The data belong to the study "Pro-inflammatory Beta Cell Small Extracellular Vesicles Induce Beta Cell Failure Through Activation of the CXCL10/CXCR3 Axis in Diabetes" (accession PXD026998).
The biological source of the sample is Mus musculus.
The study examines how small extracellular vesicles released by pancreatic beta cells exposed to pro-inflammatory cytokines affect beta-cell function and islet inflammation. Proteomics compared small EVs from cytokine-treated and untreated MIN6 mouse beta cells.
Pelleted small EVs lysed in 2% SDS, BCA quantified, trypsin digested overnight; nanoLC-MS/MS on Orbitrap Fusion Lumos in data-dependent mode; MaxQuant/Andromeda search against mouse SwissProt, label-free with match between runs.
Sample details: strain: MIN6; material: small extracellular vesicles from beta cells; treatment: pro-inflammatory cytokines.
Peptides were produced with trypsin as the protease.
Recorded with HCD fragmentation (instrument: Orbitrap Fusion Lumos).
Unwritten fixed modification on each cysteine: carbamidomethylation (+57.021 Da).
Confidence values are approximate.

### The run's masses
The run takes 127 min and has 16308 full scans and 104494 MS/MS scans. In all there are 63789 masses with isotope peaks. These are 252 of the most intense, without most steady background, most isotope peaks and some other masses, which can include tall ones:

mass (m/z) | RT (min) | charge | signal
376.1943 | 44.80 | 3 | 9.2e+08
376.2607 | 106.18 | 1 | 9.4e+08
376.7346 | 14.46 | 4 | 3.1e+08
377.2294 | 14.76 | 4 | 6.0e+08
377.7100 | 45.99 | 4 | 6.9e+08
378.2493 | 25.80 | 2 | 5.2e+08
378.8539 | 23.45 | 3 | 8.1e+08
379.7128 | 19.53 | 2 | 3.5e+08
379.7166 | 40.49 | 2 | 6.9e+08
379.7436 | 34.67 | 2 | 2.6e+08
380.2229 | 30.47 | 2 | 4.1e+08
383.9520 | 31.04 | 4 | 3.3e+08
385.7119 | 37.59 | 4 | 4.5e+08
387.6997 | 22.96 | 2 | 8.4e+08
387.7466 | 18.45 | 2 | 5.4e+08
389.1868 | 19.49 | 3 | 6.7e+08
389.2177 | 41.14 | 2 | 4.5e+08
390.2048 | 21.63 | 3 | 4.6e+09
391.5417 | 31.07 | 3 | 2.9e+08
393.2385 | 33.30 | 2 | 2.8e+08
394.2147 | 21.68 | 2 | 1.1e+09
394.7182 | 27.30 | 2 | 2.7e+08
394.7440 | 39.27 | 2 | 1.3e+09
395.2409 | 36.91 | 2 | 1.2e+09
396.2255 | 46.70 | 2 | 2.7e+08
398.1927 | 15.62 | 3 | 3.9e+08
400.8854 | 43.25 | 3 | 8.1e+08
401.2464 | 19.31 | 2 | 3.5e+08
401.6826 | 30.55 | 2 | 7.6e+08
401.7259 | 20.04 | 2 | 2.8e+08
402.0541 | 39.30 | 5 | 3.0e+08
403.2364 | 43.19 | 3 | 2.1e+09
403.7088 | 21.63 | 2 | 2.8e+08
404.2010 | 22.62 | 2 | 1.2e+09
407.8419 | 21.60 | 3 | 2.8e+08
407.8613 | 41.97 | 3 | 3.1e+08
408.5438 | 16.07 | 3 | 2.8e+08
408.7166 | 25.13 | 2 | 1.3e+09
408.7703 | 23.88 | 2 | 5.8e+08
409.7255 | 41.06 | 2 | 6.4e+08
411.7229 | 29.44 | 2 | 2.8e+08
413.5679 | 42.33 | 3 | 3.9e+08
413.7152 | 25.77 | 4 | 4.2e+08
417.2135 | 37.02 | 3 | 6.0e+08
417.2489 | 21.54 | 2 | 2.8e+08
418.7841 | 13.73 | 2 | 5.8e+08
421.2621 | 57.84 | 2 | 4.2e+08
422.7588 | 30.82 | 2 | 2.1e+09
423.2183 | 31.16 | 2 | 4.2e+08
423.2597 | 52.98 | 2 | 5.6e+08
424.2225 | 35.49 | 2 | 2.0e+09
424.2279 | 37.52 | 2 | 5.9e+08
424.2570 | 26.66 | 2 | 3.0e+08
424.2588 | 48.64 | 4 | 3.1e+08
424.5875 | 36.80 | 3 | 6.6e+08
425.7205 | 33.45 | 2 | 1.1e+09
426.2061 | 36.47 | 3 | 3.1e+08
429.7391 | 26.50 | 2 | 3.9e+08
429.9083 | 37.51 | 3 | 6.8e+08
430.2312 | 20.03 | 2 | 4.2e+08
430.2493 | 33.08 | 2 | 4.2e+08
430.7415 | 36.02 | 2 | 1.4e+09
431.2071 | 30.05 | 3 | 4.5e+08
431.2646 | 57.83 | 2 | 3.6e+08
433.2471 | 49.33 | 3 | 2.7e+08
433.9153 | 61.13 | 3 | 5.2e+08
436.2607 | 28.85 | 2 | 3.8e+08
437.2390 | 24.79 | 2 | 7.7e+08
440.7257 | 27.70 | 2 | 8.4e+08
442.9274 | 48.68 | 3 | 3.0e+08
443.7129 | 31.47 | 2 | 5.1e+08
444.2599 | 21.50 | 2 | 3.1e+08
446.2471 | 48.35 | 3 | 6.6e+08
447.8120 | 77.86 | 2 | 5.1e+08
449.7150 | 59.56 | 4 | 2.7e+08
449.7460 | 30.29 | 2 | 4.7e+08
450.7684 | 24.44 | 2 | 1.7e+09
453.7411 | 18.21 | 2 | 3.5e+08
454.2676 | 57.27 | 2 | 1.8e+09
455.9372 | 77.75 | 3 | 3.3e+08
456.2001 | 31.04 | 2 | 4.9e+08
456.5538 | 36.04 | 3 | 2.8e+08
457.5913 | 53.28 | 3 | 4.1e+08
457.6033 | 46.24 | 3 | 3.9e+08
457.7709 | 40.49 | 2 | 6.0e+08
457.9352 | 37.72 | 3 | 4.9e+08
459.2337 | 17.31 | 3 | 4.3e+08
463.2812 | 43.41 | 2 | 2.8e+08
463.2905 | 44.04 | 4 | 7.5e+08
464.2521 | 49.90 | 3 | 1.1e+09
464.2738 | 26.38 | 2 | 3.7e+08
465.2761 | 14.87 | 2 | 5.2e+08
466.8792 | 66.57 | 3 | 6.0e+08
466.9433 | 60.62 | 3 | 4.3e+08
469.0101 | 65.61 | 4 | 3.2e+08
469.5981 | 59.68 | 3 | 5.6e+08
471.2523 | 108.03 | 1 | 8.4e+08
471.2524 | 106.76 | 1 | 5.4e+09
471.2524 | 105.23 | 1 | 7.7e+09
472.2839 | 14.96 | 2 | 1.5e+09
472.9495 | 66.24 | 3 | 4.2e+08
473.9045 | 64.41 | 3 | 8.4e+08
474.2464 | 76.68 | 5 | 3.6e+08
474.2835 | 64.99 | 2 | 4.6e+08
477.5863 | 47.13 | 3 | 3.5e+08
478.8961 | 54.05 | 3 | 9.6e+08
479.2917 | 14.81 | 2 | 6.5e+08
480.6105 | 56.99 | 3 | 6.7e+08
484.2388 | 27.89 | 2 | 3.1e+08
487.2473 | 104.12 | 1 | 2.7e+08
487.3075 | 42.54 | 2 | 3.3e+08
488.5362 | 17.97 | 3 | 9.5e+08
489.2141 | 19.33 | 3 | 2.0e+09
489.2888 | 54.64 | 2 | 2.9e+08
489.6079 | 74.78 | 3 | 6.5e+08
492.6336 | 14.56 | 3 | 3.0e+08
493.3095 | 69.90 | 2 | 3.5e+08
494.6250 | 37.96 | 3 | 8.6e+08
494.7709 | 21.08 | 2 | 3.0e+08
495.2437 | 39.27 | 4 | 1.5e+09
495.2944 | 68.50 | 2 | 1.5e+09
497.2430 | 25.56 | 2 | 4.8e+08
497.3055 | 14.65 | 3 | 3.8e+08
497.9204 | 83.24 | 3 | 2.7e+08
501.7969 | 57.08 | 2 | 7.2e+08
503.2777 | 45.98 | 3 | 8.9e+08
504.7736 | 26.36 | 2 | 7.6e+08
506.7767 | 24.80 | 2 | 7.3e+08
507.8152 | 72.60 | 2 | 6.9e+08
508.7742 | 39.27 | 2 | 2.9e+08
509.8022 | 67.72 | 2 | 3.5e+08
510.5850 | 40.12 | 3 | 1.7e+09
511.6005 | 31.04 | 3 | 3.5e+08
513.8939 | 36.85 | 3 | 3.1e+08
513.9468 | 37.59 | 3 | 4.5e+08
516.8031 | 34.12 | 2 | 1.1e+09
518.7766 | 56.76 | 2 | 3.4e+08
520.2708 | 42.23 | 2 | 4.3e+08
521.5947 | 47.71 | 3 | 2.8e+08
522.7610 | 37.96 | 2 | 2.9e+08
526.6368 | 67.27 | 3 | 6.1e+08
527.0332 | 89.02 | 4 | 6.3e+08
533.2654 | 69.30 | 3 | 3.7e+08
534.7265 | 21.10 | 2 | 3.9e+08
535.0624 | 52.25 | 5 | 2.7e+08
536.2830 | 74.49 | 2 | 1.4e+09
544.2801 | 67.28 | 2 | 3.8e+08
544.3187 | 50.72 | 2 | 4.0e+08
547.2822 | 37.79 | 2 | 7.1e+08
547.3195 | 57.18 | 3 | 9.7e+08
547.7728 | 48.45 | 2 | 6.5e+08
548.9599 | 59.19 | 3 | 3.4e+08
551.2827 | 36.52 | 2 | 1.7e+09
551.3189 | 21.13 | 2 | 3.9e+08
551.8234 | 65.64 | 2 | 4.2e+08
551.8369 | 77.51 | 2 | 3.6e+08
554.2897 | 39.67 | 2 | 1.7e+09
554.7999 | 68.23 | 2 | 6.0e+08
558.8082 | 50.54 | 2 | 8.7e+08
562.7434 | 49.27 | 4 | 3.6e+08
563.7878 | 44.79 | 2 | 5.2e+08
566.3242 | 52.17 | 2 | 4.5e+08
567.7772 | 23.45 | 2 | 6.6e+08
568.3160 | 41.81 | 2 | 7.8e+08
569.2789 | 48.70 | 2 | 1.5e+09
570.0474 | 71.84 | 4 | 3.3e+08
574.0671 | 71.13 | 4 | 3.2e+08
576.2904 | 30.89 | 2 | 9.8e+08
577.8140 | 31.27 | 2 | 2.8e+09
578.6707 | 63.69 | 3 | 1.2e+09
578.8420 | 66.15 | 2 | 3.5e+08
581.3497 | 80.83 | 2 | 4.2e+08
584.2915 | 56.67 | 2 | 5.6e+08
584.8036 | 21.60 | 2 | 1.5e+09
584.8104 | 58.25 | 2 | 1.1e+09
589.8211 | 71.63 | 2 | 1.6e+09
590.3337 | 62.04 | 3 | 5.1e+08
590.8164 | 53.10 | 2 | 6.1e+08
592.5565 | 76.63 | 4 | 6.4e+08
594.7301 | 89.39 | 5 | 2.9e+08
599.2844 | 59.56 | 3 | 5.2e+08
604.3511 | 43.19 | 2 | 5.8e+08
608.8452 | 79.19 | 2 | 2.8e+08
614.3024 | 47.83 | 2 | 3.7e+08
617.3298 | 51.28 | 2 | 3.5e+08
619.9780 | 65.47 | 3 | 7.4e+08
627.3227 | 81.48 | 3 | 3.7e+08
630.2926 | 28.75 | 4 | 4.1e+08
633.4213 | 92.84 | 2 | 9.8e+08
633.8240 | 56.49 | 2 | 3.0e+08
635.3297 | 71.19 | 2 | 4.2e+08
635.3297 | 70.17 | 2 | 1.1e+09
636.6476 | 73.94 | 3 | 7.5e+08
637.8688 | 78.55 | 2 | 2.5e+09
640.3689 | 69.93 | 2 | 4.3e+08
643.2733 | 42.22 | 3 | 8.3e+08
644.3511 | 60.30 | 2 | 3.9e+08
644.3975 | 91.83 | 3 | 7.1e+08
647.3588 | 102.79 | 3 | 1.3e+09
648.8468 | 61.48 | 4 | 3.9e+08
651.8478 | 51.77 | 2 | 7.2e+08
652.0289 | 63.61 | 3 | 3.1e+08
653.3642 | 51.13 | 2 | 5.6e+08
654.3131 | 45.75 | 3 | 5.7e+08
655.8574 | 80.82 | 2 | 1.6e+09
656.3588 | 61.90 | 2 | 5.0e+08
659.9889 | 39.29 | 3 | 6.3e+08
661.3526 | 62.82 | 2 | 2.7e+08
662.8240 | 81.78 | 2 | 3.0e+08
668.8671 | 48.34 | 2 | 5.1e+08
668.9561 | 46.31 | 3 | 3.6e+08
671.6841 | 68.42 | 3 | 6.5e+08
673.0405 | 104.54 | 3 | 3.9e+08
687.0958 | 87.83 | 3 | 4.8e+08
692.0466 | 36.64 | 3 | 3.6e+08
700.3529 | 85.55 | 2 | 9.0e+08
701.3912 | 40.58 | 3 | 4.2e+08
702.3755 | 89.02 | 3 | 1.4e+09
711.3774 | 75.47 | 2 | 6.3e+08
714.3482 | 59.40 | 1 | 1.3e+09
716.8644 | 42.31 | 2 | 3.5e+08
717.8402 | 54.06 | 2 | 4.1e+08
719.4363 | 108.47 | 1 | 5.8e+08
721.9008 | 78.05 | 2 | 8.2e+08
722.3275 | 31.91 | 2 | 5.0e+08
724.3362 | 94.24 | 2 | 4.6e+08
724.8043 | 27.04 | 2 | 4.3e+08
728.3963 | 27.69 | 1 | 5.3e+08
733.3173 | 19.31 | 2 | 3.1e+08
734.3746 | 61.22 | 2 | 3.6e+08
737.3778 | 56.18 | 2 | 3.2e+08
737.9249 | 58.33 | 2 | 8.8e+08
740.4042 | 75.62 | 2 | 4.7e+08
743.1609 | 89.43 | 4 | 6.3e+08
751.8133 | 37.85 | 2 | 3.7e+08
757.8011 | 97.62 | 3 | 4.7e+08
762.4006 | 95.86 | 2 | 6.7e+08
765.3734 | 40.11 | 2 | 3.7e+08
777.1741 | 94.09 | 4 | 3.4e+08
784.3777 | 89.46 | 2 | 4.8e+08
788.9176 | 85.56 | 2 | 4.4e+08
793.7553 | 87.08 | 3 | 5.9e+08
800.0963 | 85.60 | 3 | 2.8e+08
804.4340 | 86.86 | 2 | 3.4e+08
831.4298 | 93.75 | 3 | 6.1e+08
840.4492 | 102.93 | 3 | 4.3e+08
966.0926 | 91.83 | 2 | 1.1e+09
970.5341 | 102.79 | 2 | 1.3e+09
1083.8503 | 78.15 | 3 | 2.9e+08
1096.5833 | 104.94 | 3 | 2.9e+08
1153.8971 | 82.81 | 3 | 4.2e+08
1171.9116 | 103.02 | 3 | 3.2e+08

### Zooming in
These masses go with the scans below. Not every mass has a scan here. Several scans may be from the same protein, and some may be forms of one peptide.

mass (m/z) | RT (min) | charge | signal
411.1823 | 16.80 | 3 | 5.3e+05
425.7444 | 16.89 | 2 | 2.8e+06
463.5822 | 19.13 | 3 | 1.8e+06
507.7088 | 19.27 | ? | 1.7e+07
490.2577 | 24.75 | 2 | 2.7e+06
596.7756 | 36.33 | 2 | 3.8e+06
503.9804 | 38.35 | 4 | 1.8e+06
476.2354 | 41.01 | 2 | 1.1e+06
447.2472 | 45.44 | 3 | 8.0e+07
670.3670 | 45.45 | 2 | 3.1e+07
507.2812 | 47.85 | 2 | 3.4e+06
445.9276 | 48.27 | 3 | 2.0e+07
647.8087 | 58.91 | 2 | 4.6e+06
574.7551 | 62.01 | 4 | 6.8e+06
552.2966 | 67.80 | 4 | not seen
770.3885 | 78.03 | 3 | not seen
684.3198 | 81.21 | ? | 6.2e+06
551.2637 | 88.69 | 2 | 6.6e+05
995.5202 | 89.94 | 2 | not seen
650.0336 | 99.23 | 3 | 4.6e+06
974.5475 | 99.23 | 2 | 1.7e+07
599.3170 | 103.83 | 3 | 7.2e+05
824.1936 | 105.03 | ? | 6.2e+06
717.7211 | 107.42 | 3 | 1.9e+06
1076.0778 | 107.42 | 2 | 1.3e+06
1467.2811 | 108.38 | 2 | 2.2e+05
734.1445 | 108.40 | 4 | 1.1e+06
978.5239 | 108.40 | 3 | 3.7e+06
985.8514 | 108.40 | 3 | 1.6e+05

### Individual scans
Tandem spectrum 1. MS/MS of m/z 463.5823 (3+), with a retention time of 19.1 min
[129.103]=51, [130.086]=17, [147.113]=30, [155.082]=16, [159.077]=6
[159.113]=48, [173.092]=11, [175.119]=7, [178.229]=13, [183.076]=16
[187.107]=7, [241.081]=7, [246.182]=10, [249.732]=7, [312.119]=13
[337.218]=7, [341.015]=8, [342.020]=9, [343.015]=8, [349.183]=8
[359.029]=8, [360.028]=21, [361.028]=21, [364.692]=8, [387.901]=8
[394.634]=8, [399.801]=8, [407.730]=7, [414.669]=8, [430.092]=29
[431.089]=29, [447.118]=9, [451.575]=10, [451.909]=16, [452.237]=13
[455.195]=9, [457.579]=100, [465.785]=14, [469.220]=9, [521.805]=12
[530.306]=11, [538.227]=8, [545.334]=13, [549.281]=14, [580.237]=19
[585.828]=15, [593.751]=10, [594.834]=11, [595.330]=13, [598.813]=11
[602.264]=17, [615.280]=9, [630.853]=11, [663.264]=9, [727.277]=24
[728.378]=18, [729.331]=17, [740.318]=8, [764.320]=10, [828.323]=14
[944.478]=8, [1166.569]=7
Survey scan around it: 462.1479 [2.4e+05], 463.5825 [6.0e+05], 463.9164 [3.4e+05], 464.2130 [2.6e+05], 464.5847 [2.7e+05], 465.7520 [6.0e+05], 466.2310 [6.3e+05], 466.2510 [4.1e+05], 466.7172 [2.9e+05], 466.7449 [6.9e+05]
Possible identities:
* EAEEKEKEGIVK | 98%
Source protein: FACT complex subunit SPT16 (Supt16h, Q920B9)
Peak assignments:
129.103 y1-H2O+
130.086 y1-NH3+
147.113 y1+
173.092 a2+
183.076 b2-H2O+
246.182 y2+
312.119 b3-H2O+
337.218 y6++
457.579 parent-H2O+++
465.785 y8++
530.306 y9++
545.334 y5+
585.828 y10-H2O++
594.834 y10++

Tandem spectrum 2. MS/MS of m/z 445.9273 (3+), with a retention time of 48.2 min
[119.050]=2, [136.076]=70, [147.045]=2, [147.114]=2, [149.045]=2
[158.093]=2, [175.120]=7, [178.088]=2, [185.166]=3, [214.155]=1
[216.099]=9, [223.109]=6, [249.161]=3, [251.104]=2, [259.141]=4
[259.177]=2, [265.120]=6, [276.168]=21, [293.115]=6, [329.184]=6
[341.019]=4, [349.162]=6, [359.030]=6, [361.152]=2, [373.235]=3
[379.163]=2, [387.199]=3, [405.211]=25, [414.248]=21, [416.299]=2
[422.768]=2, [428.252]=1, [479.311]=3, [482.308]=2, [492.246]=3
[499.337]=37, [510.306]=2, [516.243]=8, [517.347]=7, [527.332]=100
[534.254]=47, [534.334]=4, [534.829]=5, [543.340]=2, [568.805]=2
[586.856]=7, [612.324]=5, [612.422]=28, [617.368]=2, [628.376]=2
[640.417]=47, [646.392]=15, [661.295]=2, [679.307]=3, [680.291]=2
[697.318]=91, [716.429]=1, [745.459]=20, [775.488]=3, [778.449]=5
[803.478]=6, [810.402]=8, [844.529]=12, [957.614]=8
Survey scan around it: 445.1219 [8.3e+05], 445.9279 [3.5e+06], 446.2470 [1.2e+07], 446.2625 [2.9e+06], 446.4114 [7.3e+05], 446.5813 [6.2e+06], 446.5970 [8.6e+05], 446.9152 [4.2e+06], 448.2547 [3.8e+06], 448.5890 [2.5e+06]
Possible identities:
* YSQLVVETIRK | 99%
Source protein: H1.10 linker histone (H1f10, A0A991ENW0)
Peak assignments:
136.076 imm. Y
147.114 y1+
223.109 a2+
251.104 b2+
259.177 y4++
329.184 SQL internal
361.152 b3-H2O+
373.235 y6++
379.163 b3+
416.299 y3+
422.768 y7++
428.252 SQLV internal
479.311 y8++
492.246 b4+
499.337 y4-H2O+
517.347 y4+
534.334 y9-H2O++
534.829 y9-NH3++
543.340 y9++
586.856 y10++
628.376 y5-H2O+
646.392 y5+
745.459 y6+
844.529 y7+
957.614 y8+
Probably co-isolated: RISGLIYEETR, charge 3, m/z 446.25; its peaks: y1+ 175.120, y2+ 276.168, y3+ 405.211, b4+ 414.248, b5+ 527.332, y4+ 534.254, b6+ 640.417, y5+ 697.318, b7+ 803.478, y6+ 810.402

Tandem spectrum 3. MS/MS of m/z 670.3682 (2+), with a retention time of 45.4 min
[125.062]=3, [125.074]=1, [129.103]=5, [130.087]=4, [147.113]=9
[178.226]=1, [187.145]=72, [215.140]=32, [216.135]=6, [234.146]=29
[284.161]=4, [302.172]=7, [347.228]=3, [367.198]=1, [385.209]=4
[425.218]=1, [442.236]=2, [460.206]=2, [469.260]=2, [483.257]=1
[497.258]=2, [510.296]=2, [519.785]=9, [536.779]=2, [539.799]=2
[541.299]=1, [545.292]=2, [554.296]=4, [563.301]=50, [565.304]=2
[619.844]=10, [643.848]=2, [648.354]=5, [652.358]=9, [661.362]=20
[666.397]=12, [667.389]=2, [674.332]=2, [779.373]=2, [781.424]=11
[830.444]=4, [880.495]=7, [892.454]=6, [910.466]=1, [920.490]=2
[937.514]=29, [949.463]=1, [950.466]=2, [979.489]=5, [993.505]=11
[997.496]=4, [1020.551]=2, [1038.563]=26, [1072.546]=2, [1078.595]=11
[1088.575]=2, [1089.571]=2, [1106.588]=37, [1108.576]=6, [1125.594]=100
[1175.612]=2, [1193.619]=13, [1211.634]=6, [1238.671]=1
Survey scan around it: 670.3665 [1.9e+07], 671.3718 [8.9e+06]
Possible identities:
* TLSTGVDRYISK | 99%
Peak assignments:
129.103 y1-H2O+
130.087 y1-NH3+
147.113 y1+
187.145 a2+
215.140 b2+
216.135 y2-H2O+
234.146 y2+
284.161 b3-H2O+
302.172 b3+
347.228 y3+
385.209 b4-H2O+
442.236 b5-H2O+
469.260 y8++
497.258 b9++
510.296 y4+
519.785 y9++
541.299 b6-H2O+
554.296 y10-H2O++
563.301 y10++
619.844 y11++
661.362 parent-H2O++
666.397 y5+
674.332 b7+
781.424 y6+
830.444 b8+
880.495 y7+
920.490 y8-NH3+
937.514 y8+
993.505 b9+
1020.551 y9-H2O+
1038.563 y9+
1078.595 a10+
1088.575 b10-H2O+
1089.571 b10-NH3+
1106.588 b10+
1108.576 y10-NH3+
1125.594 y10+
1175.612 b11-H2O+
1193.619 b11+
1238.671 y11+

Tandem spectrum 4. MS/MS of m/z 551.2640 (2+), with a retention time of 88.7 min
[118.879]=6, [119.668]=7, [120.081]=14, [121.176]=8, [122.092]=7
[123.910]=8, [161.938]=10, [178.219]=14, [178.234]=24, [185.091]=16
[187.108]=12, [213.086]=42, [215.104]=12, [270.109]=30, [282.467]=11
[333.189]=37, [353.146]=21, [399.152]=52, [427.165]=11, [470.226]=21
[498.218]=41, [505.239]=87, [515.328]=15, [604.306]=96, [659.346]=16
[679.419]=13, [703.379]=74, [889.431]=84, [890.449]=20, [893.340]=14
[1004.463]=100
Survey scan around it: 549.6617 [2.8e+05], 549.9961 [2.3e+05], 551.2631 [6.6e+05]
Possible identities:
* PDGEVVGDSAR | 99%
Peak assignments:
185.091 a2+
213.086 b2+
270.109 b3+
333.189 y3+
399.152 b4+
470.226 a5+
498.218 b5+
505.239 y5+
604.306 y6+
703.379 y7+
889.431 y9+
1004.463 y10+

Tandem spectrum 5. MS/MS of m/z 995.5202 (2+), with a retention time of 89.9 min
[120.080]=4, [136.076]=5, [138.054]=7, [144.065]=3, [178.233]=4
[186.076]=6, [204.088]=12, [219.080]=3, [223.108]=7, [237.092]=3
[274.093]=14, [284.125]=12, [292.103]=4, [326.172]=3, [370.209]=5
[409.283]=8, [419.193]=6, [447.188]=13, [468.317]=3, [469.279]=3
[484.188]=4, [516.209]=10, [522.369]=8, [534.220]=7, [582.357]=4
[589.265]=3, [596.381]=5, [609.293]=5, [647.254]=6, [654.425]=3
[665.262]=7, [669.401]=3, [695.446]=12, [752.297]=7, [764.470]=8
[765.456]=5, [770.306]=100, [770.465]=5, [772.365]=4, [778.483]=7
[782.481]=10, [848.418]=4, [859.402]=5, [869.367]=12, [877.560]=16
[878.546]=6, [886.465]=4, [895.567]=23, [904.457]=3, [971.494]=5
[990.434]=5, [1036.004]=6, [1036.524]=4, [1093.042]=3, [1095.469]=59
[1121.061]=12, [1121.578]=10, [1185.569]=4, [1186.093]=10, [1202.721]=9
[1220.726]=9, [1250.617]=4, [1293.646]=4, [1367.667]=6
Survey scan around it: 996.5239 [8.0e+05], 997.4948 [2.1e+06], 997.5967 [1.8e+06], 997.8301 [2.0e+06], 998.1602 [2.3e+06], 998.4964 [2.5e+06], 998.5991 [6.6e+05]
Possible identities:
* LLLQQVSLPEVPGEYSMS | 90%
Peak assignments:
136.076 imm. Y
219.080 y2-H2O+
237.092 y2+
284.125 PGE internal
326.172 PEV internal
370.209 LQQ internal
447.188 PGEY internal
468.317 b4+
469.279 LQQV internal
534.220 PGEYS internal
596.381 b5+
609.293 PEVPGE internal
665.262 PGEYSM internal
695.446 b6+
752.297 y7-H2O+
764.470 b7-H2O+
765.456 b7-NH3+
770.306 y7+
782.481 b7+
869.367 y8+
877.560 b8-H2O+
878.546 b8-NH3+
895.567 b8+
1095.469 y10+
1202.721 b11-H2O+
1220.726 b11+

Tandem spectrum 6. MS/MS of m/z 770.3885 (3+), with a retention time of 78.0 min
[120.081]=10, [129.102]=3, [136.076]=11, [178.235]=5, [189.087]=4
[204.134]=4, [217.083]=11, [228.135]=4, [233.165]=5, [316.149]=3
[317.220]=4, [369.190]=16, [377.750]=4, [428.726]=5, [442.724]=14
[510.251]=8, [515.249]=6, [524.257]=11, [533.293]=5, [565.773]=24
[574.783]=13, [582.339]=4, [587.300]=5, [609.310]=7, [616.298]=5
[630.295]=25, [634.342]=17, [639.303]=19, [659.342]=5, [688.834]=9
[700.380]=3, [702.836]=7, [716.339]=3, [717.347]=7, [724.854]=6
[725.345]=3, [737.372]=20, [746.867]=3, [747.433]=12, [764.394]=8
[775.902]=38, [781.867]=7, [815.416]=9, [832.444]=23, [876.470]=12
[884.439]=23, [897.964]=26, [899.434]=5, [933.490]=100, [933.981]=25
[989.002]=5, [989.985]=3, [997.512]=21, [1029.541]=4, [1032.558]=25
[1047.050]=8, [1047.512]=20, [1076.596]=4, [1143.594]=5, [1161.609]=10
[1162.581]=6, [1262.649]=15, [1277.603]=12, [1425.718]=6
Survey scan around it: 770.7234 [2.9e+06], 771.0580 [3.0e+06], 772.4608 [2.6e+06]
Possible identities:
* RHTDVQFYTEVGEITTDLGK | 99%
Source protein: FACT complex subunit SPT16 (Supt16h, Q920B9)
Peak assignments:
120.081 imm. F
129.102 y1-H2O+
136.076 imm. Y
189.087 TD-CO internal
204.134 y2+
217.083 TD internal
228.135 VQ internal
316.149 TDV internal
317.220 y3+
369.190 b6++
442.724 b7++
510.251 b4+
515.249 b8-H2O++
524.257 b8++
533.293 y5+
565.773 b9-H2O++
574.783 b9++
609.310 b5+
630.295 b10-H2O++
634.342 y6+
639.303 b10++
688.834 b11++
717.347 b12++
737.372 b6+
747.433 y7+
764.394 parent-H2O+++
781.867 b13++
876.470 y8+
884.439 b7+
933.490 y9+
1032.558 y10+
1047.512 b8+
1143.594 y11-H2O+
1161.609 y11+
1262.649 y12+
1277.603 b10+
1425.718 y13+

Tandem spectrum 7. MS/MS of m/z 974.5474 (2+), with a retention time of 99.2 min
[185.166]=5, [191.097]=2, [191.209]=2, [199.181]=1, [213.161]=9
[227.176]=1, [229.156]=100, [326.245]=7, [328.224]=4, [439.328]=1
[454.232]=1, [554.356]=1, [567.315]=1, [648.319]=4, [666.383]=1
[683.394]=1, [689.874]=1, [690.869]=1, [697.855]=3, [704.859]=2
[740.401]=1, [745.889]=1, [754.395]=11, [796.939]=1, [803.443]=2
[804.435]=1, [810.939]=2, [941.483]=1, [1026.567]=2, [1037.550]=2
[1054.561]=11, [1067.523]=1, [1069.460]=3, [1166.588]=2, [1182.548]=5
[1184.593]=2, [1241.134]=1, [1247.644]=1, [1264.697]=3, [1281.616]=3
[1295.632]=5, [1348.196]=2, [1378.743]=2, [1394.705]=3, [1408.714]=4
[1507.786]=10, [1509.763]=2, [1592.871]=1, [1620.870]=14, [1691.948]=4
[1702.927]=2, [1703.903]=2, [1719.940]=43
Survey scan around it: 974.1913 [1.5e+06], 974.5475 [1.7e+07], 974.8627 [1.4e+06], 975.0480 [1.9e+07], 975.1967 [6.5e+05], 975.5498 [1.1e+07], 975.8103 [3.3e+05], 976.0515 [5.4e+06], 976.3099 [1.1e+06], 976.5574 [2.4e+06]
Possible identities:
* IVLLDESFHPLNELVPL | 99%
Peak assignments:
185.166 a2+
199.181 LL-CO internal
213.161 b2+
227.176 LL internal
229.156 y2+
326.245 b3+
328.224 y3+
439.328 b4+
454.232 PLNE internal
554.356 b5+
567.315 PLNEL internal
666.383 y6-H2O+
683.394 b6+
689.874 b12++
745.889 b13-NH3++
754.395 b13++
810.939 b14++
1026.567 a9+
1054.561 b9+
1264.697 b11+
1378.743 b12+
1507.786 b13+
1509.763 y13+
1592.871 a14+
1620.870 b14+
1691.948 a15+
1719.940 b15+

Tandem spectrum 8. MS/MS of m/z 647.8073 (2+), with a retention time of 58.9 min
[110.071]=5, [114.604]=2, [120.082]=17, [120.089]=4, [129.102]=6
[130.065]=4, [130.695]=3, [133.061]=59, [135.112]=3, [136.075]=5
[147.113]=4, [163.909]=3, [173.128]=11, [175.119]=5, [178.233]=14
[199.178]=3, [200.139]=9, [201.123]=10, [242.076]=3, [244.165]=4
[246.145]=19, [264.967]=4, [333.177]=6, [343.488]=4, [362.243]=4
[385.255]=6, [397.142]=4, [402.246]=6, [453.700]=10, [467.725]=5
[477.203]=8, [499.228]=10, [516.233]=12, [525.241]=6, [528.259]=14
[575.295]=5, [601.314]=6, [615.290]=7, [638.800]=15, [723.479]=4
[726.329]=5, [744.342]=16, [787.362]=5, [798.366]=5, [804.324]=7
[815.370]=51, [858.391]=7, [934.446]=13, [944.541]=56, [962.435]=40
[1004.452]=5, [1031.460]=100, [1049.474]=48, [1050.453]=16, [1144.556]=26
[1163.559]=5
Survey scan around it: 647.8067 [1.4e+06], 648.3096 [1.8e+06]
Possible identities:
* NLYHSEAFSIN | 99%
Peak assignments:
110.071 imm. H
120.082 imm. F
133.061 y1+
136.075 imm. Y
173.128 SI-CO internal
200.139 a2+
201.123 SI internal
246.145 y2+
333.177 y3+
516.233 b9-H2O++
525.241 b9++
528.259 b4+
615.290 b5+
638.800 parent-H2O++
726.329 b6-H2O+
744.342 b6+
815.370 b7+
934.446 a8+
962.435 b8+
1031.460 b9-H2O+
1049.474 b9+
1050.453 y9-NH3+
1144.556 b10-H2O+

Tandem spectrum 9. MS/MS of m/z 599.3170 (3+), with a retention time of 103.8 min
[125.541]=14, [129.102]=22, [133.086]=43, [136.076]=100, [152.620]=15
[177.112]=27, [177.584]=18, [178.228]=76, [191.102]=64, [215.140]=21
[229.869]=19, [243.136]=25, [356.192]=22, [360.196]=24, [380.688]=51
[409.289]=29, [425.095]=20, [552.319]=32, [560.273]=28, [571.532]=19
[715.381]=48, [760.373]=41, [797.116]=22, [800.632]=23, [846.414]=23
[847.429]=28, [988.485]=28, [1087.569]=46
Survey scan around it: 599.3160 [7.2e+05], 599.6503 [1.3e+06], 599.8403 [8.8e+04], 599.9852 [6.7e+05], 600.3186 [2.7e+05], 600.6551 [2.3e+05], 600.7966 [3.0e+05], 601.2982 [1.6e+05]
Possible identities:
* VGAGAPVYMAAVLEYLTA | 90%
Source protein: Histone H2A type 2-A (Hist2h2aa1, Q6GSS7) (or a close relative)
Peak assignments:
129.102 a2+
136.076 imm. Y
191.102 y2+
215.140 LT internal
243.136 LE internal
356.192 b5+
552.319 b7+
715.381 b8+
846.414 b9+
988.485 b11+
1087.569 b12+

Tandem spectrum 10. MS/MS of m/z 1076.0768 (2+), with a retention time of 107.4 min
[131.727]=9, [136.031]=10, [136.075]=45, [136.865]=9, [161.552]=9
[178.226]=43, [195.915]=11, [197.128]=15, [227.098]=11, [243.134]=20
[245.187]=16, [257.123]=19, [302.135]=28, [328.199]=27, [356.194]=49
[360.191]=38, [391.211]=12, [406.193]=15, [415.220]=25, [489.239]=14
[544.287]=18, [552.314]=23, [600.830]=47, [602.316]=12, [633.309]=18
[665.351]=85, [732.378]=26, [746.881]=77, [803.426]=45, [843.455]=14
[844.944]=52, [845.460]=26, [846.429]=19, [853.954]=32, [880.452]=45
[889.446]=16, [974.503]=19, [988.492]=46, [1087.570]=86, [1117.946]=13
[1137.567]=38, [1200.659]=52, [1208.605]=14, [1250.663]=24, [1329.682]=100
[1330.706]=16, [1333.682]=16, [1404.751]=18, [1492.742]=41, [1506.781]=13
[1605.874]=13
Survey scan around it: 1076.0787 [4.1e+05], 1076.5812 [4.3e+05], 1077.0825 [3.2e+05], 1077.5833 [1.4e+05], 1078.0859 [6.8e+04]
Compared with scan 9, this peptide measures about 355.21 Da heavier. The peaks in common include that scan's b5+, b7+, b9+, b11+ and b12+.
Possible identities:
* VGAGAPVYMAAVLEYLTAEIL | 90%
Source protein: Histone H2A type 2-A (Hist2h2aa1, Q6GSS7) (or a close relative)
Peak assignments:
136.075 imm. Y
245.187 y2+
257.123 GAGA internal
302.135 TAE internal
328.199 a5+
356.194 b5+
360.191 PVY internal
415.220 LTAE internal
552.314 b7+
633.309 PVYMAA internal
846.429 b9+
988.492 b11+
1087.570 b12+
1200.659 b13+
1329.682 b14+
1492.742 b15+

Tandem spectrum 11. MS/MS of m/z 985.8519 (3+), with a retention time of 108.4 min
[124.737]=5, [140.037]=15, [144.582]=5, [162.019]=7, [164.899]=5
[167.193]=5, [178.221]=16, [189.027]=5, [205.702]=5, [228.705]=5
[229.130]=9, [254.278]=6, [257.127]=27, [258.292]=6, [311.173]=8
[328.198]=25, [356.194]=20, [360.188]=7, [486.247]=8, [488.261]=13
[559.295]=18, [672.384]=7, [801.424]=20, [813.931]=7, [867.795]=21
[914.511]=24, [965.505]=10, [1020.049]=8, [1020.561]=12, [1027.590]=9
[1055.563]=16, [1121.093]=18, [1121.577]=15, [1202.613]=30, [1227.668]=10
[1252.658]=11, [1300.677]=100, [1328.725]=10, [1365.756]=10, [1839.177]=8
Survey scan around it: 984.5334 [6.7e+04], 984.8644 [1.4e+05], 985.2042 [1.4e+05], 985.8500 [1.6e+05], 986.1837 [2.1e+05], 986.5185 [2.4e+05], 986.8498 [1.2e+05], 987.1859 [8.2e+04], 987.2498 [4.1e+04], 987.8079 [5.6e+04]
Possible identities:
* VGAGAPVYMAAVLEYLTAEILELAGNAAR plus a sodium ion in place of a proton (+21.982 Da), site not determined | 40%
* something else | 60%
Source protein: Histone H2A type 2-A (Hist2h2aa1, Q6GSS7) (or a close relative), if the peptide is right
Peak assignments:
229.130 y2-NH3+
257.127 NAA internal
328.198 a5+
356.194 b5+
488.261 y5+
559.295 y6+
672.384 y7+
801.424 y8+
914.511 y9+
1020.049 y19++
1027.590 y10+
1055.563 y20++
1121.093 y21++
1202.613 y22++
1227.668 y12+
1300.677 y24++
1328.725 y13+

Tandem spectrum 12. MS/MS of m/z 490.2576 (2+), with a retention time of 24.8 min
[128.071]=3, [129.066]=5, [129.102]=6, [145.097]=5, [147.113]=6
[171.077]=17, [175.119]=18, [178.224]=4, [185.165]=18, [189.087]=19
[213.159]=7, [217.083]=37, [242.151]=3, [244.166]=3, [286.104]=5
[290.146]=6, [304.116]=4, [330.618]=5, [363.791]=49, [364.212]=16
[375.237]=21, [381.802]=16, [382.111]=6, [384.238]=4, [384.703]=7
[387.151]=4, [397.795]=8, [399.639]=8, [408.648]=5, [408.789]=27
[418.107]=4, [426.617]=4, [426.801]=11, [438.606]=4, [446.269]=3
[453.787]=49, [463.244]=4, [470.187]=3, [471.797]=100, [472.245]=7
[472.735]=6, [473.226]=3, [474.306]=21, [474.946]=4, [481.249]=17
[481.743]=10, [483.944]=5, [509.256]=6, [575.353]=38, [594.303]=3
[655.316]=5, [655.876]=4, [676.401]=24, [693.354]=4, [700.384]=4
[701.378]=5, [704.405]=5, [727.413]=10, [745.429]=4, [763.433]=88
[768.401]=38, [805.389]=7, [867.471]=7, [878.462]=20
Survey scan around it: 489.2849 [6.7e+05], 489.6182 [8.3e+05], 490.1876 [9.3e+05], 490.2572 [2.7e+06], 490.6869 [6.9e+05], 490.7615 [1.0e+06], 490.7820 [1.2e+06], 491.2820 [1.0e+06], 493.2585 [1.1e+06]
Possible identities:
* TDSTTVTVR | 99%
Peak assignments:
175.119 y1+
189.087 a2+
217.083 b2+
286.104 b3-H2O+
304.116 b3+
375.237 y3+
387.151 b4-H2O+
474.306 y4+
481.249 parent-H2O++
481.743 parent-NH3++
575.353 y5+
676.401 y6+
745.429 y7-H2O+
763.433 y7+
805.389 b8+
878.462 y8+

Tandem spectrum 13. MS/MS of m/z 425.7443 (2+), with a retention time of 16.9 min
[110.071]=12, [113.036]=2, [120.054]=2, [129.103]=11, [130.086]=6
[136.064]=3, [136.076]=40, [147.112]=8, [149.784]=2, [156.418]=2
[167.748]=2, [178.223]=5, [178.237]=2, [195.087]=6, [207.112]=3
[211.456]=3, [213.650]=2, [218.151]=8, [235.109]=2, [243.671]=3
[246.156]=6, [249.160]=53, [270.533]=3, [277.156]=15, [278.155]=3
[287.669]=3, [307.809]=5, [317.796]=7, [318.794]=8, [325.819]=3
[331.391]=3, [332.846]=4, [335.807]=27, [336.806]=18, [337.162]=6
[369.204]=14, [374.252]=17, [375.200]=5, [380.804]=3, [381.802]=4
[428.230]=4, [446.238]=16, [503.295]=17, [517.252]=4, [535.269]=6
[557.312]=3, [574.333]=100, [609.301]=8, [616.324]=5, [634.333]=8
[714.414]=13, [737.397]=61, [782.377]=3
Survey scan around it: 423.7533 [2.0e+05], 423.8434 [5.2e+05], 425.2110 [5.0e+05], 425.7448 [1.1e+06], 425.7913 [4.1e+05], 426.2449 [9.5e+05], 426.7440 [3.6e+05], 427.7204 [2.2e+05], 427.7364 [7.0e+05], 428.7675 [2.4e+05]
Possible identities:
* IYAEARK | 98%
Source protein: H1.10 linker histone (H1f10, A0A991ENW0)
Peak assignments:
129.103 y1-H2O+
130.086 y1-NH3+
136.076 imm. Y
147.112 y1+
207.112 YA-CO internal
235.109 YA internal
249.160 a2+
277.156 b2+
287.669 y5++
369.204 y6++
374.252 y3+
428.230 AEAR internal
503.295 y4+
557.312 y5-NH3+
574.333 y5+
737.397 y6+

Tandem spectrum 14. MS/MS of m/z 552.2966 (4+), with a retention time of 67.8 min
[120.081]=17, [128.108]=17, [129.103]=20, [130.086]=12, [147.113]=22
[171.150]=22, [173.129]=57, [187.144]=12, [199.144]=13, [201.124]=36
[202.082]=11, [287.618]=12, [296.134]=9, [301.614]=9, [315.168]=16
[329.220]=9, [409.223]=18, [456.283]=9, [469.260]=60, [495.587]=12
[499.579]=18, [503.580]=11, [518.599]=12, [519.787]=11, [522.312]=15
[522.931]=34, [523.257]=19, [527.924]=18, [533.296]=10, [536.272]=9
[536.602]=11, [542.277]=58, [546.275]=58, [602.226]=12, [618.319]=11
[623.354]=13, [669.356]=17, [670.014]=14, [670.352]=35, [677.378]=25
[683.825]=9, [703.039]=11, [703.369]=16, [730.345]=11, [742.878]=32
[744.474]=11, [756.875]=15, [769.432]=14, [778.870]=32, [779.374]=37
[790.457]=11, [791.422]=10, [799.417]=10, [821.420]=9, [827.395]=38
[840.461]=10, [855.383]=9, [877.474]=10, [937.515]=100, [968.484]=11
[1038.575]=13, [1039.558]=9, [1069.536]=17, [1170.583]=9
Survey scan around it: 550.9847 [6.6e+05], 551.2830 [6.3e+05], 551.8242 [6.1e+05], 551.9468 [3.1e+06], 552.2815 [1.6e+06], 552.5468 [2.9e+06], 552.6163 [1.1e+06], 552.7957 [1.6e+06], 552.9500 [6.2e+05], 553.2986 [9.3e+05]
Possible identities:
* VTLASHLPSDFTPAVHASLDK | 99%
Peak assignments:
120.081 imm. F
129.103 y1-H2O+
130.086 y1-NH3+
147.113 y1+
173.129 a2+
201.124 b2+
296.134 ASH internal
409.223 LASH internal
469.260 y9++
495.587 y14+++
519.787 y10++
533.296 y5+
669.356 y19+++
670.352 y6+
703.039 y20+++
703.369 y20+++ iso1
742.878 y14++
769.432 y7+
799.417 y15++
840.461 y8+
937.515 y9+
1038.575 y10+

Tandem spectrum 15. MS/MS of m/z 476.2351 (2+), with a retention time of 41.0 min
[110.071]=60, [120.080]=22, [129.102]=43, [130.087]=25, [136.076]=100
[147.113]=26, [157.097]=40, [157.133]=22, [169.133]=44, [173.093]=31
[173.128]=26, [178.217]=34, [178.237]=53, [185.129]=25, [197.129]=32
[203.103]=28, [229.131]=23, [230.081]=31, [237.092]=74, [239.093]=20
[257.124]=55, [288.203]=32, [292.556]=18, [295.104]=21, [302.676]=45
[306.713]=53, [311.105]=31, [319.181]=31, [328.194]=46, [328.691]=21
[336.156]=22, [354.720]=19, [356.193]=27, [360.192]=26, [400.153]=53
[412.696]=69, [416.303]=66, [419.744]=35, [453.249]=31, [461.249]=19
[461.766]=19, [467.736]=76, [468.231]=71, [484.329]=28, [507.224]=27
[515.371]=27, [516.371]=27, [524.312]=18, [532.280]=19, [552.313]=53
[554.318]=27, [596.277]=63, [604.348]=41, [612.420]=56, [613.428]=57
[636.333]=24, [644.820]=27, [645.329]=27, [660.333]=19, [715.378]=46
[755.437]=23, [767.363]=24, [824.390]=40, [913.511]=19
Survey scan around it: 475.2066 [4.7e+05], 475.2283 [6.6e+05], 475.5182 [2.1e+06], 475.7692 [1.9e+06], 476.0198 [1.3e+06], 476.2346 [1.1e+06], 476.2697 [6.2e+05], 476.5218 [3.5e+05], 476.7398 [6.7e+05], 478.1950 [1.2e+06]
Compared with scan 9, the neutral mass is about 844.47 Da lighter. Recurring here: that scan's b5+, b7+ and b8+.
Possible identities:
* VGAGAPVYM(ox)A | 99%
Source protein: Histone H2A type 2-A (Hist2h2aa1, Q6GSS7) (or a close relative)
Peak assignments:
129.102 a2+
136.076 imm. Y
157.097 b2+
173.093 y2-CH4SO+
237.092 y2+
257.124 GAGA internal
336.156 y3-CH4SO+
356.193 b5+
360.192 PVY internal
400.153 y3+
453.249 b6+
507.224 PVYM(ox) internal
532.280 y5-CH4SO+
552.313 b7+
596.277 y5+
660.333 y7-CH4SO+
715.378 b8+

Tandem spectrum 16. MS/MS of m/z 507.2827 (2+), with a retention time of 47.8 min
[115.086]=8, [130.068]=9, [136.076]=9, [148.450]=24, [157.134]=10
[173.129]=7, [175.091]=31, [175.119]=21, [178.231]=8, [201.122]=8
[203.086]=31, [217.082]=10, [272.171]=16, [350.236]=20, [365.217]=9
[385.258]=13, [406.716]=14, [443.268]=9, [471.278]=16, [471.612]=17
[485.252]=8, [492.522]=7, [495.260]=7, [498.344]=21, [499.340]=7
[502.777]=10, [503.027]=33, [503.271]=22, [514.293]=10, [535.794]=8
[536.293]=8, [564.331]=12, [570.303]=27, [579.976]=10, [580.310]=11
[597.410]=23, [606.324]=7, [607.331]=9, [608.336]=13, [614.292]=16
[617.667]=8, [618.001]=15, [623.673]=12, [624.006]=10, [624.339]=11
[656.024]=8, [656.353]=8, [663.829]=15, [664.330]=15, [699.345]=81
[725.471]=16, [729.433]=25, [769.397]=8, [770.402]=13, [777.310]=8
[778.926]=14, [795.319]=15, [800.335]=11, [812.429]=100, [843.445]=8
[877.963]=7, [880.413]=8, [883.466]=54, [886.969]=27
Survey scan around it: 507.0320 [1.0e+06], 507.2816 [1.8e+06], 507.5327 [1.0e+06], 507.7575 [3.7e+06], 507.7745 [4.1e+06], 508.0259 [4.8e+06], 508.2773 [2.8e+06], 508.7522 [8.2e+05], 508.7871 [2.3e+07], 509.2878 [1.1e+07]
Possible identities: not identified

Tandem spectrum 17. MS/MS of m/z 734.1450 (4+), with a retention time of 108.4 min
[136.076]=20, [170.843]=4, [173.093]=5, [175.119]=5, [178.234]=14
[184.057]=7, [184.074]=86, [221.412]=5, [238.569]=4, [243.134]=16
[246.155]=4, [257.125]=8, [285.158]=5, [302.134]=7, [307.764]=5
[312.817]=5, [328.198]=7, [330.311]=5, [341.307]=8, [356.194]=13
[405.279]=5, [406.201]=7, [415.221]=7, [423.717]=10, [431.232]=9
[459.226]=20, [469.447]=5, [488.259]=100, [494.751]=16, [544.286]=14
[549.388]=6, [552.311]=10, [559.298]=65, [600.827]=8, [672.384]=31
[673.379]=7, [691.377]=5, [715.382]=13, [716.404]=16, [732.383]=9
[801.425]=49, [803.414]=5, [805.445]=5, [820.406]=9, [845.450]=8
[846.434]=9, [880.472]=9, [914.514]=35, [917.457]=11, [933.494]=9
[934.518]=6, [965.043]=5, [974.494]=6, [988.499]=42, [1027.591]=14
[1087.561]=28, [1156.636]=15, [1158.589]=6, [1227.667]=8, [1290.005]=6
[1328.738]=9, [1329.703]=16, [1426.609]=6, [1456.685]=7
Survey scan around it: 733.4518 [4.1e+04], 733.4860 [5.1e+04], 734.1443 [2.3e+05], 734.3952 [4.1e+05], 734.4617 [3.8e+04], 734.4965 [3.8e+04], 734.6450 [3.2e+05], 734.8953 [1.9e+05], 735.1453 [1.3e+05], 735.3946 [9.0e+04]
Relative to scan 10, the neutral mass is about 782.41 Da heavier. The peaks in common include that scan's b5+, b7+, b9+, b11+, b12+ and b14+. Shifted by that mass: scan 10's y2+ to 1027.591 (y10+ here).
Possible identities:
* VGAGAPVYMAAVLEYLTAEILELAGNAAR | 99%
Source protein: Histone H2A type 2-A (Hist2h2aa1, Q6GSS7) (or a close relative)
Peak assignments:
136.076 imm. Y
173.093 TA internal
175.119 y1+
243.134 LE internal
246.155 y2+
257.125 NAA internal
285.158 b4+
302.134 TAE internal
328.198 a5+
356.194 b5+
406.201 LEY internal
415.221 LTAE internal
431.232 y4+
488.259 y5+
552.311 b7+
559.298 y6+
672.384 y7+
715.382 b8+
801.425 y8+
846.434 b9+
914.514 y9+
917.457 b10+
988.499 b11+
1027.591 y10+
1087.561 b12+
1156.636 y11+
1227.667 y12+
1328.738 y13+
1329.703 b14+

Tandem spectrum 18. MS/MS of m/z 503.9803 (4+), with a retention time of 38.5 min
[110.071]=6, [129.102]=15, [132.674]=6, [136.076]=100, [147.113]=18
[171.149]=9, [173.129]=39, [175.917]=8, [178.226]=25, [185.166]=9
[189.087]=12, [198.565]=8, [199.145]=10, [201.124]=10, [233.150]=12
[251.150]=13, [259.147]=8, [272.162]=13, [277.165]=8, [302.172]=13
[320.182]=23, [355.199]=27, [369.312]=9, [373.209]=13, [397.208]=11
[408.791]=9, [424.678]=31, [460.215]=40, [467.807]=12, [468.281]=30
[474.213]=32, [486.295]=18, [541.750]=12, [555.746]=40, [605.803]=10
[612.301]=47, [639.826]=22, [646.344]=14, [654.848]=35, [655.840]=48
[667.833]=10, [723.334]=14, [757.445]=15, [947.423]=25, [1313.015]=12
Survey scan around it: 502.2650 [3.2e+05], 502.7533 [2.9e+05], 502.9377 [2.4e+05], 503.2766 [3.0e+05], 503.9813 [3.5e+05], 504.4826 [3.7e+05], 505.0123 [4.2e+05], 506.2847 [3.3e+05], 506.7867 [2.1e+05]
Possible identities: none found

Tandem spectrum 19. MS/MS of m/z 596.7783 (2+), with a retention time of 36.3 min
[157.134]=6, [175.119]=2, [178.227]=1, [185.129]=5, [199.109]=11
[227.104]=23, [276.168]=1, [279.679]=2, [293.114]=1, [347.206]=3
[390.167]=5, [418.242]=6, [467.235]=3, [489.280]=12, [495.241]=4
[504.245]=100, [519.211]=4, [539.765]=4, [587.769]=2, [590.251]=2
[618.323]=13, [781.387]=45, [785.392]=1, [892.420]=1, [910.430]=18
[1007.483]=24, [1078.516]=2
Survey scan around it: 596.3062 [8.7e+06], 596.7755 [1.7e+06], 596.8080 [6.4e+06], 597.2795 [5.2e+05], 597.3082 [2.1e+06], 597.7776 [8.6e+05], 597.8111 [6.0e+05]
Possible identities: no peptide assigned
Part of the spectrum fits: LAPEYEAAATR, charge 2, m/z 596.31; its peaks: y1+ 175.119, b2+ 185.129, y2+ 276.168, y3+ 347.206, y4+ 418.242, y5+ 489.280, y6+ 618.323, y7+ 781.387, y8+ 910.430, y9+ 1007.483, y10+ 1078.516

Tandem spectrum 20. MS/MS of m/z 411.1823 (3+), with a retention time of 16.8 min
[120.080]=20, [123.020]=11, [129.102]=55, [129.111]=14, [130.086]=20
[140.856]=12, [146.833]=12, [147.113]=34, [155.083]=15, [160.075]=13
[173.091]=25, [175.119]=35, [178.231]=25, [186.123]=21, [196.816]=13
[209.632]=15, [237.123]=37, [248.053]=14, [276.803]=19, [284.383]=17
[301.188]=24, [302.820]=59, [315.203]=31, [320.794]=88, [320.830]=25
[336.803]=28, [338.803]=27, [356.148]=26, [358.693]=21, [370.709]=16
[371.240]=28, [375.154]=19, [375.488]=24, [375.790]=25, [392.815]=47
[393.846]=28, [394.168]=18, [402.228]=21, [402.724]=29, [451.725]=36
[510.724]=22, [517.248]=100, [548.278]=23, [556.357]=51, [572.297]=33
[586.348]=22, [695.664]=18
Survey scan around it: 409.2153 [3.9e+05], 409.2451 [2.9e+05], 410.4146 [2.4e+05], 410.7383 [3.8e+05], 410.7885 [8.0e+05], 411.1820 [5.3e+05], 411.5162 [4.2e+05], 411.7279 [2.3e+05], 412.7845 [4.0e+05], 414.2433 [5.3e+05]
Possible identities: no confident match

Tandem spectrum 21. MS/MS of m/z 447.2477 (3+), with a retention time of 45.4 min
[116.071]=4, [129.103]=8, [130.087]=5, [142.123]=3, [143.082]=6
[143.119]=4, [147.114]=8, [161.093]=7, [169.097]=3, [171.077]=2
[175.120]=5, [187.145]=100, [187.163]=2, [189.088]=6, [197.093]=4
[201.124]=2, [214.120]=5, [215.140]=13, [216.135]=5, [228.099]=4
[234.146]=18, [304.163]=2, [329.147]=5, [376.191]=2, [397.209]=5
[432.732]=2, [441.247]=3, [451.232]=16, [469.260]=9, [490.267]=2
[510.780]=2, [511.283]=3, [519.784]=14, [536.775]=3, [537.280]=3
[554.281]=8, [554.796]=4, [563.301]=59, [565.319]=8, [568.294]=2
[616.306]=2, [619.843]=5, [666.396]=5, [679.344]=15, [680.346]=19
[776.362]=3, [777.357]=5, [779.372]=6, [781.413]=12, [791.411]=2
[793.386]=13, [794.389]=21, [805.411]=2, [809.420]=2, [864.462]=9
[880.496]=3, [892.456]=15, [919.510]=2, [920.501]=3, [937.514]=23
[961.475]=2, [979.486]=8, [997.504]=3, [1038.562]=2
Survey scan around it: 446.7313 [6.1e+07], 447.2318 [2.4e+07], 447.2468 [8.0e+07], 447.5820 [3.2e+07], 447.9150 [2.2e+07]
The same neutral mass as scan 3, at another charge and at about the same time. The peaks in common include that scan's y5+, y7+, y8+, y8++, y9+, y9++, y10++ and y11++.
Possible identities:
* TLSTGVDRYISK | 99%
Peak assignments:
129.103 y1-H2O+
130.087 y1-NH3+
147.114 y1+
161.093 ST-CO internal
171.077 ST-H2O internal
187.145 a2+
189.088 ST internal
201.124 LS internal
215.140 b2+
216.135 y2-H2O+
234.146 y2+
441.247 parent-H2O+++
469.260 y8++
510.780 y9-H2O++
511.283 y9-H2O++ iso1
519.784 y9++
563.301 y10++
619.843 y11++
666.396 y5+
880.496 y7+
919.510 y8-H2O+
937.514 y8+
1038.562 y9+

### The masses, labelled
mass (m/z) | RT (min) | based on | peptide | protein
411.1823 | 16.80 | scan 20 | unknown | -
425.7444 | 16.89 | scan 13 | IYAEARK | H1f10
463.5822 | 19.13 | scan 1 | EAEEKEKEGIVK | Supt16h
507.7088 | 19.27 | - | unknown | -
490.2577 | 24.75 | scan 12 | TDSTTVTVR | -
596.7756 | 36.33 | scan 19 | unknown | -
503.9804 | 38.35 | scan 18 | unknown | -
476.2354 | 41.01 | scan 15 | VGAGAPVYM(ox)A | Hist2h2aa1 (or a close relative)
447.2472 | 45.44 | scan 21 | TLSTGVDRYISK | -
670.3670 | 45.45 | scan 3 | TLSTGVDRYISK | -
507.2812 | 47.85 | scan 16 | unknown | -
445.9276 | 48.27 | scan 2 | YSQLVVETIRK | H1f10
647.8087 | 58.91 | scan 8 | NLYHSEAFSIN | -
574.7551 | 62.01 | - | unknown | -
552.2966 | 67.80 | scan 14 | VTLASHLPSDFTPAVHASLDK | -
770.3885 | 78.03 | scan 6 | RHTDVQFYTEVGEITTDLGK | Supt16h
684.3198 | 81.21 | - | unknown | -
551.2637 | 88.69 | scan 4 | PDGEVVGDSAR | -
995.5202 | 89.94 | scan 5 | LLLQQVSLPEVPGEYSMS | -
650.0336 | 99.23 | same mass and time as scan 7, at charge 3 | IVLLDESFHPLNELVPL | -
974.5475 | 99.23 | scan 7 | IVLLDESFHPLNELVPL | -
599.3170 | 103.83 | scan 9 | VGAGAPVYMAAVLEYLTA | Hist2h2aa1 (or a close relative)
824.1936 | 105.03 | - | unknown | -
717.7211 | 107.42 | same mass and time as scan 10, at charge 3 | VGAGAPVYMAAVLEYLTAEIL | Hist2h2aa1 (or a close relative)
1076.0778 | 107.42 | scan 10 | VGAGAPVYMAAVLEYLTAEIL | Hist2h2aa1 (or a close relative)
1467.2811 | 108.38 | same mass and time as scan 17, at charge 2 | VGAGAPVYMAAVLEYLTAEILELAGNAAR | Hist2h2aa1 (or a close relative)
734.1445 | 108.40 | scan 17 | VGAGAPVYMAAVLEYLTAEILELAGNAAR | Hist2h2aa1 (or a close relative)
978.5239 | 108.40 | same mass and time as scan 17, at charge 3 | VGAGAPVYMAAVLEYLTAEILELAGNAAR | Hist2h2aa1 (or a close relative)
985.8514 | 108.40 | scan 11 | VGAGAPVYMAAVLEYLTAEILELAGNAAR with a sodium ion in place of a proton (+21.982 Da); the site is not settled (only a guess) | Hist2h2aa1 (or a close relative), if the peptide is right

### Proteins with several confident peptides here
- Scans 1 and 6: 2 peptides of FACT complex subunit SPT16 (Supt16h, Q920B9). These scans cover residues 636-647 and 734-753 of its 1047 residues.
- Scans 2 and 13: 2 peptides of H1.10 linker histone (H1f10, A0A991ENW0). These scans cover residues 98-108 and 120-126 of its 239 residues.
- Scans 9, 10, 15 and 17: 4 peptides of Histone H2A type 2-A (Hist2h2aa1, Q6GSS7). These scans cover residues 44-72 of its 130 residues. Each could also come from a close relative. Scan 11 may belong here too.